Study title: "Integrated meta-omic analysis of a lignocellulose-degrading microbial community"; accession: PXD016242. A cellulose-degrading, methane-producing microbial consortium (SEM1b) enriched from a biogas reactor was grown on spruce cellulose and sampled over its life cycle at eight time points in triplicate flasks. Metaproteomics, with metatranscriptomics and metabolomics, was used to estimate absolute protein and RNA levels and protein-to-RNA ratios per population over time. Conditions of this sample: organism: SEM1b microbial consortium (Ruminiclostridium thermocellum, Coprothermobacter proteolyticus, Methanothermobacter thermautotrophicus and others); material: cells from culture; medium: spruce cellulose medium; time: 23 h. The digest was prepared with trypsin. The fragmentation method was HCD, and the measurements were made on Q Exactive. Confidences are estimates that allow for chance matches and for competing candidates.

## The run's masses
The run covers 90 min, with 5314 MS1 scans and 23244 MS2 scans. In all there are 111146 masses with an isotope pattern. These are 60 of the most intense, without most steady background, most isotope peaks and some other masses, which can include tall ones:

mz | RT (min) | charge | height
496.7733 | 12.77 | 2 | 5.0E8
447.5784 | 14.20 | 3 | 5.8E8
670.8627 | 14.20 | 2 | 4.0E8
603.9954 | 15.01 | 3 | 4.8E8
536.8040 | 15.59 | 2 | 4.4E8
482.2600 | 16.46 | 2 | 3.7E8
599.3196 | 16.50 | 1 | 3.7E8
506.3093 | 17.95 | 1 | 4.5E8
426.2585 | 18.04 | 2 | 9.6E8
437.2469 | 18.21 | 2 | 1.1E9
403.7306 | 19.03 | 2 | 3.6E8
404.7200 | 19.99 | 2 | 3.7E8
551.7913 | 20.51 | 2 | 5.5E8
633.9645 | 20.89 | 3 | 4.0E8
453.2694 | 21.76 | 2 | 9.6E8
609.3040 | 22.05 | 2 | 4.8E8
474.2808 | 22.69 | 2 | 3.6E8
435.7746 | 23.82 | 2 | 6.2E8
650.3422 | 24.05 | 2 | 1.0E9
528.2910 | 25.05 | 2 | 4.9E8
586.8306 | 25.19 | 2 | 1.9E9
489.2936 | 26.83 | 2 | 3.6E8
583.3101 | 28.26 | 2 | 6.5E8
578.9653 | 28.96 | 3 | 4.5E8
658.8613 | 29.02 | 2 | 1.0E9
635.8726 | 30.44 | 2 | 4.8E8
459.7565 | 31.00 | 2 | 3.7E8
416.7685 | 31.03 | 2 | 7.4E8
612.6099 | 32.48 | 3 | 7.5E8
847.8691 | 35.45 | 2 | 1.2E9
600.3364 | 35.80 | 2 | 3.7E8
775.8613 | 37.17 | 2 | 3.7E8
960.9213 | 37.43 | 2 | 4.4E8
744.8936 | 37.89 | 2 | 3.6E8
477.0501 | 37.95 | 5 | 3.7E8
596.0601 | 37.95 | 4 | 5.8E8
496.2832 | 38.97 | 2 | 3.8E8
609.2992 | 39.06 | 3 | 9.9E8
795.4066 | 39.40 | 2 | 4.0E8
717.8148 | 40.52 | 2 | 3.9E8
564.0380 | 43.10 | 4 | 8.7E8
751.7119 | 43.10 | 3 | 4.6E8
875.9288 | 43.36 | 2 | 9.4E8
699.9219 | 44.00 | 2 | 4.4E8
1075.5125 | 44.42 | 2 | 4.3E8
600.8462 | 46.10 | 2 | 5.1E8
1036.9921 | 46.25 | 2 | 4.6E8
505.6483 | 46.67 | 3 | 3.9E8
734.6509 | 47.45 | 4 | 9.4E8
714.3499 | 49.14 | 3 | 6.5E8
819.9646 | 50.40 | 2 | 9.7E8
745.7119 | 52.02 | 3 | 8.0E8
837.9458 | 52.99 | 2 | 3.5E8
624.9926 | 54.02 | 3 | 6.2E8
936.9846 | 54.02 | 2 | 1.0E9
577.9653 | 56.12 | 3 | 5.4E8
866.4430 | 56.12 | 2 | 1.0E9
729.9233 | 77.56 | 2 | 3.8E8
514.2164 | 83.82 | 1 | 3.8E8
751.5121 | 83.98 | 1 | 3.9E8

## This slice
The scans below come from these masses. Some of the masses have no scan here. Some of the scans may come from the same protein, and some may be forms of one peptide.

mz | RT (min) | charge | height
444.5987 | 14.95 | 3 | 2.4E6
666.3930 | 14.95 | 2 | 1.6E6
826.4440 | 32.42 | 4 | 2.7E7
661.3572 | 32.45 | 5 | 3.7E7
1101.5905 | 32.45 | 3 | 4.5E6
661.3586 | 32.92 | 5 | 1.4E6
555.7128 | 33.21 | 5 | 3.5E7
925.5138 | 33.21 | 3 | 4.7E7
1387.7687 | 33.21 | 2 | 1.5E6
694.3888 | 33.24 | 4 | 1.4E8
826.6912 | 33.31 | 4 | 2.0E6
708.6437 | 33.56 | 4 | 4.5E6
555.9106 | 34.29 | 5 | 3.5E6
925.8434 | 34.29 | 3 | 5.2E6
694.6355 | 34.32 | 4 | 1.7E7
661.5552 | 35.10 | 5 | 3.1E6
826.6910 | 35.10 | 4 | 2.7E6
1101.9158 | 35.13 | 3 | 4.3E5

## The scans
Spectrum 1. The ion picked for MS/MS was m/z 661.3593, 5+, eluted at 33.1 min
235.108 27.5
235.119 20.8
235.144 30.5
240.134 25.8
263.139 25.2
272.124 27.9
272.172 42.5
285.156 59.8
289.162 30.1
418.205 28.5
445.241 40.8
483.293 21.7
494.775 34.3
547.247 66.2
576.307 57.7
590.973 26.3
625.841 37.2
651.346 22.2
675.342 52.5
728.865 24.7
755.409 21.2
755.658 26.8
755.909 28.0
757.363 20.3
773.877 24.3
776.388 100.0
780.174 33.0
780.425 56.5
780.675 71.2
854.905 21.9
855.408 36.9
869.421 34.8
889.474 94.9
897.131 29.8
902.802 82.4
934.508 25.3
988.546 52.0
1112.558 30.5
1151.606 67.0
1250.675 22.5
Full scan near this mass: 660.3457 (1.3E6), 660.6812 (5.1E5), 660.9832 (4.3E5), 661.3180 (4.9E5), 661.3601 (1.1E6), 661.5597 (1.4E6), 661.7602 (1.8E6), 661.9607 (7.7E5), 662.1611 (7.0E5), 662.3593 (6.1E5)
Ion assignments: int PH = 235.119, int VY-CO = 235.144, int VY = 263.139, b3 = 285.156, y3 = 289.162, y4 = 418.205, y8^2 = 445.241, int PGSIK = 483.293, y9^2 = 494.775, y5 = 547.247, y10^2 = 576.307, y11^2 = 625.841, y6 = 675.342, y7 = 776.388, y8 = 889.474, y24^3 = 902.802, y9 = 988.546, y19^2 = 1112.558, y10 = 1151.606, y11 = 1250.675
First choice: GQVLAKPGSIKPHTYFEAQVYVLTKEEGGR
Chance of being right: 90%
From: Elongation factor Tu (tuf, A3DJ00, Acetivibrio thermocellus)

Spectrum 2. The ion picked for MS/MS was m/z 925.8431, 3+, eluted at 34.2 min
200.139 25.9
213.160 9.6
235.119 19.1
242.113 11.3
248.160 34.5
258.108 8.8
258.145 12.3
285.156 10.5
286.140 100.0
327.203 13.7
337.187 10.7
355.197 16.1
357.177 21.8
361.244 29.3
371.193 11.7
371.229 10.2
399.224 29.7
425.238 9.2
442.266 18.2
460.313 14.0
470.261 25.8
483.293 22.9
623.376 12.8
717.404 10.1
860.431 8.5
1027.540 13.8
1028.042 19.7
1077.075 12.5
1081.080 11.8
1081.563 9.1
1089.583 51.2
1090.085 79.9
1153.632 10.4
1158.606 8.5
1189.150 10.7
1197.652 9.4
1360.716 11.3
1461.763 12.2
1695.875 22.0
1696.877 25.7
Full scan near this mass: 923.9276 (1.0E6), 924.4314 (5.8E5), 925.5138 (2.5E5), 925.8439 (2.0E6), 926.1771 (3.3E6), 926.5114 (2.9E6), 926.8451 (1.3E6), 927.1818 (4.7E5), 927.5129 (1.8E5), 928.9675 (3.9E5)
Ion assignments: int AK = 200.139, int VL = 213.160, int PH = 235.119, int PGS = 242.113, y2 = 248.160, a3 = 258.145, b3 = 286.140, int PGSI = 355.197, y3 = 361.244, a4 = 371.229, b4 = 399.224, a5 = 442.266, y4 = 460.313, b5 = 470.261, int PGSIK = 483.293, y5 = 623.376, b19^2 = 1027.540, b19^2+i = 1028.042, b20^2 = 1077.075, y19-NH3^2 = 1081.080, y19^2 = 1089.583, y19^2+i = 1090.085, y20^2 = 1153.632, b21^2 = 1158.606, y21^2 = 1189.150, y10 = 1197.652, y11 = 1360.716, y12 = 1461.763, y14 = 1695.875, y14+i = 1696.877
First choice: GQ[+0.9840]VLAKPGSIKPHTYFEAQVYVLTK
Chance of being right: 95%
From: Elongation factor Tu (tuf, A3DJ00, Acetivibrio thermocellus)

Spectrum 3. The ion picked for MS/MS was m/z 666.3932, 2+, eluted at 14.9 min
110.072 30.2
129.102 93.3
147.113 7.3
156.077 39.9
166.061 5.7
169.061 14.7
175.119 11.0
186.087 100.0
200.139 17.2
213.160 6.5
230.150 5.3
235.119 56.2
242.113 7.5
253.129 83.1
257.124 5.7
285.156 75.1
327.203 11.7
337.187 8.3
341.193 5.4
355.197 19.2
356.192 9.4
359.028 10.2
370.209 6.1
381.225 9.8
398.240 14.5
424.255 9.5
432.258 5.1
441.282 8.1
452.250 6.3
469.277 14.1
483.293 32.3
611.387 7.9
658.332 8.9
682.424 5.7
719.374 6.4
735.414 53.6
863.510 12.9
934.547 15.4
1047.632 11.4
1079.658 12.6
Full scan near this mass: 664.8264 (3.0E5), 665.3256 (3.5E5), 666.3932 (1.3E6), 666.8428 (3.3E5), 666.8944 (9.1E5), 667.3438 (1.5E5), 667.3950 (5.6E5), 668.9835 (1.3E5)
Ion assignments: imm(H) = 110.072, y1 = 156.077, b2-NH3 = 169.061, b2 = 186.087, int AK = 200.139, int VL = 213.160, y2-H2O = 235.119, int PGS = 242.113, y2 = 253.129, b3 = 285.156, int PGSI = 355.197, int KPGS = 370.209, y3 = 381.225, b4 = 398.240, y8^2 = 432.258, a5 = 441.282, b5-NH3 = 452.250, b5 = 469.277, int PGSIK = 483.293, y7 = 735.414, y8 = 863.510, y9 = 934.547, y10 = 1047.632, b11 = 1079.658
First choice: GQVLAKPGSIKPH
Chance of being right: 99%
From: Elongation factor Tu (tuf, A3DJ00, Acetivibrio thermocellus)

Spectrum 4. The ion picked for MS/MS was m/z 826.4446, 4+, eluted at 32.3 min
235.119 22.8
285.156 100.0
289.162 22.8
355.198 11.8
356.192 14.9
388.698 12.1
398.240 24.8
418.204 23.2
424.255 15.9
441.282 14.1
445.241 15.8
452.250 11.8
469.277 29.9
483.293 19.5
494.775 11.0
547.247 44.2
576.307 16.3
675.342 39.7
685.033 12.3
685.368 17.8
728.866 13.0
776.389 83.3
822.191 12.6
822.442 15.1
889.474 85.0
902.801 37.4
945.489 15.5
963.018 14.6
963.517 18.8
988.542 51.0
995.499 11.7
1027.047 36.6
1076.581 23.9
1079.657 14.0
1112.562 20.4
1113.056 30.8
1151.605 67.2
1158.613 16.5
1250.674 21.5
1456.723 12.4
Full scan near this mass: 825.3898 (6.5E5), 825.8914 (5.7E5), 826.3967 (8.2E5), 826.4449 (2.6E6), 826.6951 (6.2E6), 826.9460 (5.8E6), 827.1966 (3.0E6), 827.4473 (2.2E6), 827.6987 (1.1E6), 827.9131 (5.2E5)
Same neutral mass as scan 1, at another charge. Recurring here: scan 1's y8^2, y9, y9^2, y10, y10^2, y11, y19^2 and y24^3.
Ion assignments: int PH = 235.119, b3 = 285.156, y3 = 289.162, int PGSI = 355.198, y7^2 = 388.698, b4 = 398.240, y4 = 418.204, a5 = 441.282, y8^2 = 445.241, b5-NH3 = 452.250, b5 = 469.277, int PGSIK = 483.293, y9^2 = 494.775, y5 = 547.247, y10^2 = 576.307, y6 = 675.342, b19^3 = 685.033, b19^3+i = 685.368, y7 = 776.389, p-NH3^4 = 822.191, p-NH3^4+i = 822.442, y8 = 889.474, y24^3 = 902.801, b18^2 = 963.018, b18^2+i = 963.517, y9 = 988.542, y17^2 = 995.499, b19^2 = 1027.047, b20^2 = 1076.581, b11 = 1079.657, y19^2 = 1112.562, y19^2+i = 1113.056, y10 = 1151.605, y11 = 1250.674
First choice: GQVLAKPGSIKPHTYFEAQVYVLTKEEGGR
Chance of being right: 99%
From: Elongation factor Tu (tuf, A3DJ00, Acetivibrio thermocellus)

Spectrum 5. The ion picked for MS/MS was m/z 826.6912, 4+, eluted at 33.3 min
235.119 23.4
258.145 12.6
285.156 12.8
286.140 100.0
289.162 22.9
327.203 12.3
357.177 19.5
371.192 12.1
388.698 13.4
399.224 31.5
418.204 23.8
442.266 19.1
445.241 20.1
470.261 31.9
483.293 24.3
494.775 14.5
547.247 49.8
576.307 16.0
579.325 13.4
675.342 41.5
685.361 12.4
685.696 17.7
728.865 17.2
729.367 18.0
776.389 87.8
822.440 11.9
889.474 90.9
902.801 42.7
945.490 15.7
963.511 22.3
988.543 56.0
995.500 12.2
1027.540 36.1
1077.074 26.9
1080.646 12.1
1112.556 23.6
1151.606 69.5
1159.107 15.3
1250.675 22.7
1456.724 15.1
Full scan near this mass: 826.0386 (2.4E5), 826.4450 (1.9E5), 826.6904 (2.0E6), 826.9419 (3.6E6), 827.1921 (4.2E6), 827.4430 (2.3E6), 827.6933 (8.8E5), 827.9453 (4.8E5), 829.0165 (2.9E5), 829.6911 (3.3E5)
Relative to scan 1, the neutral mass is about 0.98 Da heavier. The peaks in common include that scan's y8^2, y9, y9^2, y10, y10^2, y11, y19^2 and y24^3. Shifted by that mass: that scan's b3 to 286.140.
Ion assignments: int PH = 235.119, a3 = 258.145, b3 = 286.140, y3 = 289.162, y7^2 = 388.698, b4 = 399.224, y4 = 418.204, a5 = 442.266, y8^2 = 445.241, b5 = 470.261, int PGSIK = 483.293, y9^2 = 494.775, y5 = 547.247, y10^2 = 576.307, y6 = 675.342, b19^3 = 685.361, b19^3+i = 685.696, y7 = 776.389, y21^3 = 822.440, y8 = 889.474, y24^3 = 902.801, b18^2 = 963.511, y9 = 988.543, y17^2 = 995.500, b19^2 = 1027.540, b20^2 = 1077.074, b11 = 1080.646, y19^2 = 1112.556, y10 = 1151.606, y11 = 1250.675
First choice: GQ[+0.9840]VLAKPGSIKPHTYFEAQVYVLTKEEGGR
Chance of being right: 95%
From: Elongation factor Tu (tuf, A3DJ00, Acetivibrio thermocellus)

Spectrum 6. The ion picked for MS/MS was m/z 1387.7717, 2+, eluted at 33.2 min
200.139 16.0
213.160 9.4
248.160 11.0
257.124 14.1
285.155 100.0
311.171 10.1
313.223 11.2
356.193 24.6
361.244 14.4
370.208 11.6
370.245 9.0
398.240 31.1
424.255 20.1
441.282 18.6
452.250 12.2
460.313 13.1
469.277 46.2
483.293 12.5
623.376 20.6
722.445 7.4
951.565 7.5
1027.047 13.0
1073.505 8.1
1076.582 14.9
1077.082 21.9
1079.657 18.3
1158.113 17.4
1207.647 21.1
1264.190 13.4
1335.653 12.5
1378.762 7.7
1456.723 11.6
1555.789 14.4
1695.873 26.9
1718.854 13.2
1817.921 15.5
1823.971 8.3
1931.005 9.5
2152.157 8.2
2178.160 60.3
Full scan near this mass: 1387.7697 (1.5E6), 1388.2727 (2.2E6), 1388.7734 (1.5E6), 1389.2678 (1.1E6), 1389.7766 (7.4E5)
Against scan 2, this peptide measures about 0.98 Da lighter. Recurring here: scan 2's y2, y3, y4, y5 and y14. Shifted by that mass, divided by the ion's charge: that scan's b3 to 285.155, b4 to 398.240, b5 to 469.277, b19^2 to 1027.047, b20^2 to 1076.582.
Ion assignments: int AK = 200.139, int VL = 213.160, y2 = 248.160, b3 = 285.155, int LAK = 313.223, y3 = 361.244, int KPGS = 370.208, a4 = 370.245, b4 = 398.240, a5 = 441.282, b5-NH3 = 452.250, y4 = 460.313, b5 = 469.277, int PGSIK = 483.293, y5 = 623.376, y6 = 722.445, b10 = 951.565, b19^2 = 1027.047, b20^2 = 1076.582, b20^2+i = 1077.082, b11 = 1079.657, b21^2 = 1158.113, b22^2 = 1207.647, b23^2 = 1264.190, p-H2O^2 = 1378.762, y14 = 1695.873, y15 = 1823.971, b20 = 2152.157, y19 = 2178.160
First choice: GQVLAKPGSIKPHTYFEAQVYVLTK
Chance of being right: 90%
From: Elongation factor Tu (tuf, A3DJ00, Acetivibrio thermocellus)

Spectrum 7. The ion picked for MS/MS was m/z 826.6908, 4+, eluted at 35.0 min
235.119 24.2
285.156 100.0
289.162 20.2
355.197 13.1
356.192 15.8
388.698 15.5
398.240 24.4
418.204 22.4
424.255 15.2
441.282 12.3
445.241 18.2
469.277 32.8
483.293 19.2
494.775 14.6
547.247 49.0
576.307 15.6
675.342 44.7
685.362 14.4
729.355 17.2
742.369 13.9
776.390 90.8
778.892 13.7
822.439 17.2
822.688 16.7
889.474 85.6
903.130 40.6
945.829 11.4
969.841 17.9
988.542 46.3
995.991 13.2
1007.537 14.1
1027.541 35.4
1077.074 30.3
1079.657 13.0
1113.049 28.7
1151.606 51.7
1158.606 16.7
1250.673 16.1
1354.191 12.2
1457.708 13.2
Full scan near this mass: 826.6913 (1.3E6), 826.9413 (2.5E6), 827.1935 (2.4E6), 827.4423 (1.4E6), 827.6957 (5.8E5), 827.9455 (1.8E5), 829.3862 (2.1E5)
Same precursor as scan 5, but 2 min later. A modification may sit on another residue here, which would move the fragments between the two sites. Shared peaks include scan 5's y7^2, y8, y8^2, y9, y9^2, y10, y10^2 and y11.
Ion assignments: int PH = 235.119, b3 = 285.156, y3 = 289.162, int PGSI = 355.197, y7^2 = 388.698, b4 = 398.240, y4 = 418.204, a5 = 441.282, y8^2 = 445.241, b5 = 469.277, int PGSIK = 483.293, y9^2 = 494.775, y5 = 547.247, y10^2 = 576.307, y6 = 675.342, b19^3 = 685.362, y19^3 = 742.369, y7 = 776.390, p-NH3^4 = 822.439, p-NH3^4+i = 822.688, y8 = 889.474, y24^3 = 903.130, y25^3 = 945.829, y9 = 988.542, y17^2 = 995.991, b19^2 = 1027.541, b20^2 = 1077.074, b11 = 1079.657, y19^2 = 1113.049, y10 = 1151.606, b21^2 = 1158.606, y11 = 1250.673, y24^2 = 1354.191
First choice: GQVLAKPGSIKPHTYFEAQ[+0.9840]VYVLTKEEGGR
Chance of being right: 85%
From: Elongation factor Tu (tuf, A3DJ00, Acetivibrio thermocellus)

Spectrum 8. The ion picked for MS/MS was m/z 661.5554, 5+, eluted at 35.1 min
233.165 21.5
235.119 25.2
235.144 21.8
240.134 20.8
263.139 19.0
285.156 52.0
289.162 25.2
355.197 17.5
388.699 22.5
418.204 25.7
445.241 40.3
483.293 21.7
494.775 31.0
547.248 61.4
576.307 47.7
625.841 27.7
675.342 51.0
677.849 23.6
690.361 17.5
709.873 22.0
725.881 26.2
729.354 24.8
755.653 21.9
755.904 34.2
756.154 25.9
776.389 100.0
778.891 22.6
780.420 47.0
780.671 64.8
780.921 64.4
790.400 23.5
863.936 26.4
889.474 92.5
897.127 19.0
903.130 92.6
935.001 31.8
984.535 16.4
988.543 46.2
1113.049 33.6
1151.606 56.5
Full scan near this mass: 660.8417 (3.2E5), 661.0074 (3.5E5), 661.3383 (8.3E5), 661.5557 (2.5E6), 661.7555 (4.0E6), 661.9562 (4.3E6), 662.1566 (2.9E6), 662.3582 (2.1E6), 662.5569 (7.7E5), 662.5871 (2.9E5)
The same neutral mass as scan 5, at another charge, but 2 min later. A modification may sit on another residue here, which would move the fragments between the two sites. Recurring here: that scan's y7, y7^2, y8, y8^2, y9, y9^2, y10 and y10^2.
Ion assignments: int PH = 235.119, int VY-CO = 235.144, int VY = 263.139, b3 = 285.156, y3 = 289.162, int PGSI = 355.197, y7^2 = 388.699, y4 = 418.204, y8^2 = 445.241, int PGSIK = 483.293, y9^2 = 494.775, y5 = 547.248, y10^2 = 576.307, y11^2 = 625.841, y6 = 675.342, y12^2 = 690.361, y13^2 = 725.881, y7 = 776.389, y14^2 = 790.400, y15^2 = 863.936, y8 = 889.474, y24^3 = 903.130, y9 = 988.543, y19^2 = 1113.049, y10 = 1151.606
First choice: GQVLAKPGSIKPHTYFEAQ[+0.9840]VYVLTKEEGGR
Chance of being right: 98%
From: Elongation factor Tu (tuf, A3DJ00, Acetivibrio thermocellus)

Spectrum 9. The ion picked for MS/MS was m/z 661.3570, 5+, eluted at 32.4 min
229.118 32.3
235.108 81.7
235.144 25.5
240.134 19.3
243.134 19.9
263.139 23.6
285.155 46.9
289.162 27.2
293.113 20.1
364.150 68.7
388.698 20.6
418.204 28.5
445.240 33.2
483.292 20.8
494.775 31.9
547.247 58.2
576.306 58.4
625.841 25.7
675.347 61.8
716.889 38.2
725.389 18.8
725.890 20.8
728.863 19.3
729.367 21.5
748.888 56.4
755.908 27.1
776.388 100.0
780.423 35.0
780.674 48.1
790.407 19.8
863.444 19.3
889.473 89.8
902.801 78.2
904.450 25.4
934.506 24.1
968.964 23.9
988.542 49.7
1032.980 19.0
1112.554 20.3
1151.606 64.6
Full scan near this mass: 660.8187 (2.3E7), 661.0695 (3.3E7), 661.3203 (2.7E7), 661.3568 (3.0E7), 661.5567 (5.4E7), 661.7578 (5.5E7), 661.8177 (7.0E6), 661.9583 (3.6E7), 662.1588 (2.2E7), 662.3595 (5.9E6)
Same neutral mass as scan 4, at another charge and at about the same time. The peaks in common include that scan's y8, y8^2, y9, y9^2, y10, y10^2, y19^2 and y24^3.
Ion assignments: int VY-CO = 235.144, int VY = 263.139, b3 = 285.155, y3 = 289.162, y7^2 = 388.698, y4 = 418.204, y8^2 = 445.240, int PGSIK = 483.292, y9^2 = 494.775, y5 = 547.247, y10^2 = 576.306, y11^2 = 625.841, y6 = 675.347, y13^2 = 725.389, y13^2+i = 725.890, y7 = 776.388, y15^2 = 863.444, y8 = 889.473, y24^3 = 902.801, y9 = 988.542, y19^2 = 1112.554, y10 = 1151.606
First choice: GQVLAKPGSIKPHTYFEAQVYVLTKEEGGR
Chance of being right: 90%
From: Elongation factor Tu (tuf, A3DJ00, Acetivibrio thermocellus)

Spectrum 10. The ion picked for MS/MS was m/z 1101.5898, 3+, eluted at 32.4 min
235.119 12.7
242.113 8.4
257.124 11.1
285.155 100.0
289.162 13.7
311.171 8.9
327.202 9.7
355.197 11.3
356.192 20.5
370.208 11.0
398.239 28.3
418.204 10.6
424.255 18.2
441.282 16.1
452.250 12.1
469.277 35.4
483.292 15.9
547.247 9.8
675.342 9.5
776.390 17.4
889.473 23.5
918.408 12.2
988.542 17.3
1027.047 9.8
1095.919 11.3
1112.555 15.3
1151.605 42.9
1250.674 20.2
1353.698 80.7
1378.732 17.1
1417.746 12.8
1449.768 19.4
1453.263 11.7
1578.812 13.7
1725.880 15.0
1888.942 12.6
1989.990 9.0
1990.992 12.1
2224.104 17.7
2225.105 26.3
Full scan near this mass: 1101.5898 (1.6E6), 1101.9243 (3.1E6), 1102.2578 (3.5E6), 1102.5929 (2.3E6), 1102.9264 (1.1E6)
Same neutral mass as scan 9, at another charge and at about the same time. The peaks in common include that scan's y4, y5, y6, y7, y8, y9, y10 and y19^2.
Ion assignments: int PH = 235.119, int PGS = 242.113, b3 = 285.155, y3 = 289.162, int PGSI = 355.197, int KPGS = 370.208, b4 = 398.239, y4 = 418.204, a5 = 441.282, b5-NH3 = 452.250, b5 = 469.277, int PGSIK = 483.292, y5 = 547.247, y6 = 675.342, y7 = 776.390, y8 = 889.473, y9 = 988.542, b19^2 = 1027.047, p-NH3^3 = 1095.919, y19^2 = 1112.555, y10 = 1151.605, y11 = 1250.674, y24^2 = 1353.698, y12 = 1378.732, y25^2 = 1417.746, y13 = 1449.768, y26^2 = 1453.263, y14 = 1578.812, y15 = 1725.880, y16 = 1888.942, y17 = 1989.990, y17+i = 1990.992, y19 = 2224.104, y19+i = 2225.105
First choice: GQVLAKPGSIKPHTYFEAQVYVLTKEEGGR
Chance of being right: 99%
From: Elongation factor Tu (tuf, A3DJ00, Acetivibrio thermocellus)

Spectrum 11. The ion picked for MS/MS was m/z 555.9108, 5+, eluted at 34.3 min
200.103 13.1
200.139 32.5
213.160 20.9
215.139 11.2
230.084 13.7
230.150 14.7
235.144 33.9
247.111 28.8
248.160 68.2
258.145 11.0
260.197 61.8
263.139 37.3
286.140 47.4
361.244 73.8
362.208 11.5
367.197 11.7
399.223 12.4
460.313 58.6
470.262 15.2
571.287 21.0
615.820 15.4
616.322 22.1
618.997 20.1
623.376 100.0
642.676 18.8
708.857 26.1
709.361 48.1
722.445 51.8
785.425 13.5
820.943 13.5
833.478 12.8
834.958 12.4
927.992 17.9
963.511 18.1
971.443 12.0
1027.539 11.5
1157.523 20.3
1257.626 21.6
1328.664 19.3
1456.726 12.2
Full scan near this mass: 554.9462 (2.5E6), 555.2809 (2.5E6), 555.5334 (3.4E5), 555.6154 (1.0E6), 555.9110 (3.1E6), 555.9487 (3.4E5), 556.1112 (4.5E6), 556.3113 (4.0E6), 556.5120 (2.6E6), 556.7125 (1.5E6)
Same neutral mass as scan 2, at another charge and at about the same time. Shared peaks include that scan's b3, b4, b5, b19^2, y2, y3, y4 and y5.
Ion assignments: int AQ = 200.103, int AK = 200.139, int VL = 213.160, int LT = 215.139, y2-H2O = 230.150, int VY-CO = 235.144, y2 = 248.160, a3 = 258.145, int VY = 263.139, b3 = 286.140, y3 = 361.244, int VYV = 362.208, b4 = 399.223, y4 = 460.313, b5 = 470.262, b17^3 = 618.997, y5 = 623.376, b18^3 = 642.676, y6 = 722.445, y7-NH3 = 833.478, b17^2 = 927.992, b18^2 = 963.511, b19^2 = 1027.539
First choice: GQ[+0.9840]VLAKPGSIKPHTYFEAQVYVLTK
Chance of being right: 85%
From: Elongation factor Tu (tuf, A3DJ00, Acetivibrio thermocellus)

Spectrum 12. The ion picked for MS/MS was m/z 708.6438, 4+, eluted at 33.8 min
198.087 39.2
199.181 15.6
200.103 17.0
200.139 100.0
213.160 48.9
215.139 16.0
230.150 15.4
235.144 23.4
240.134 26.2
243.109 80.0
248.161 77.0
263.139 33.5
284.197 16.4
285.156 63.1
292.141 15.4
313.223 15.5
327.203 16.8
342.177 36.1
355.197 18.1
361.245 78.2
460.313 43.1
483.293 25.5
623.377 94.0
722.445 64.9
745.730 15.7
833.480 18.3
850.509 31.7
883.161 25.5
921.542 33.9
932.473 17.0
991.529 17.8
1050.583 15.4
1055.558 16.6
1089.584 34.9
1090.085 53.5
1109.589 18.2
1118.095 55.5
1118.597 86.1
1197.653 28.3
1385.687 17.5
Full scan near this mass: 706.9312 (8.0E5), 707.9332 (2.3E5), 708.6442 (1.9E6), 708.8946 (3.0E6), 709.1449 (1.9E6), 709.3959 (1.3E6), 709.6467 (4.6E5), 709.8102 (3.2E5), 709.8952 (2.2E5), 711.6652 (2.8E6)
Ion assignments: no assignments
First choice: no reliable match

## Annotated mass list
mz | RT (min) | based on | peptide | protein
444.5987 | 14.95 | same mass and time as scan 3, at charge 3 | GQVLAKPGSIKPH | tuf
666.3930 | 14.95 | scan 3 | GQVLAKPGSIKPH | tuf
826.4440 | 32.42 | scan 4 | GQVLAKPGSIKPHTYFEAQVYVLTKEEGGR | tuf
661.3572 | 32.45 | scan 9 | GQVLAKPGSIKPHTYFEAQVYVLTKEEGGR | tuf
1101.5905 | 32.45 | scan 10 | GQVLAKPGSIKPHTYFEAQVYVLTKEEGGR | tuf
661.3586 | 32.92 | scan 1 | GQVLAKPGSIKPHTYFEAQVYVLTKEEGGR | tuf
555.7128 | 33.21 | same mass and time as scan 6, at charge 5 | GQVLAKPGSIKPHTYFEAQVYVLTK | tuf
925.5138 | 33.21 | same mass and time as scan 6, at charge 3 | GQVLAKPGSIKPHTYFEAQVYVLTK | tuf
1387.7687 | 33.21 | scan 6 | GQVLAKPGSIKPHTYFEAQVYVLTK | tuf
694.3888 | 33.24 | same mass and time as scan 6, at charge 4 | GQVLAKPGSIKPHTYFEAQVYVLTK | tuf
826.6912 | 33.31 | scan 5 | GQ[+0.9840]VLAKPGSIKPHTYFEAQVYVLTKEEGGR | tuf
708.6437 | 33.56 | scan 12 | unassigned | -
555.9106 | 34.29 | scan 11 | GQ[+0.9840]VLAKPGSIKPHTYFEAQVYVLTK | tuf
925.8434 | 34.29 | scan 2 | GQ[+0.9840]VLAKPGSIKPHTYFEAQVYVLTK | tuf
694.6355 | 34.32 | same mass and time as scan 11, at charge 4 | GQ[+0.9840]VLAKPGSIKPHTYFEAQVYVLTK | tuf
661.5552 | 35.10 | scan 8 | GQVLAKPGSIKPHTYFEAQ[+0.9840]VYVLTKEEGGR | tuf
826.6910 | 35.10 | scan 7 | GQVLAKPGSIKPHTYFEAQ[+0.9840]VYVLTKEEGGR | tuf
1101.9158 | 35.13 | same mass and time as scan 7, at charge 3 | GQVLAKPGSIKPHTYFEAQ[+0.9840]VYVLTKEEGGR | tuf

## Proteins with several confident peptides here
- Scans 1, 2, 3, 4, 5, 6, 7, 8, 9, 10 and 11: 3 peptides of Elongation factor Tu (tuf, A3DJ00, Acetivibrio thermocellus). These scans cover residues 296-325 of its 400 residues.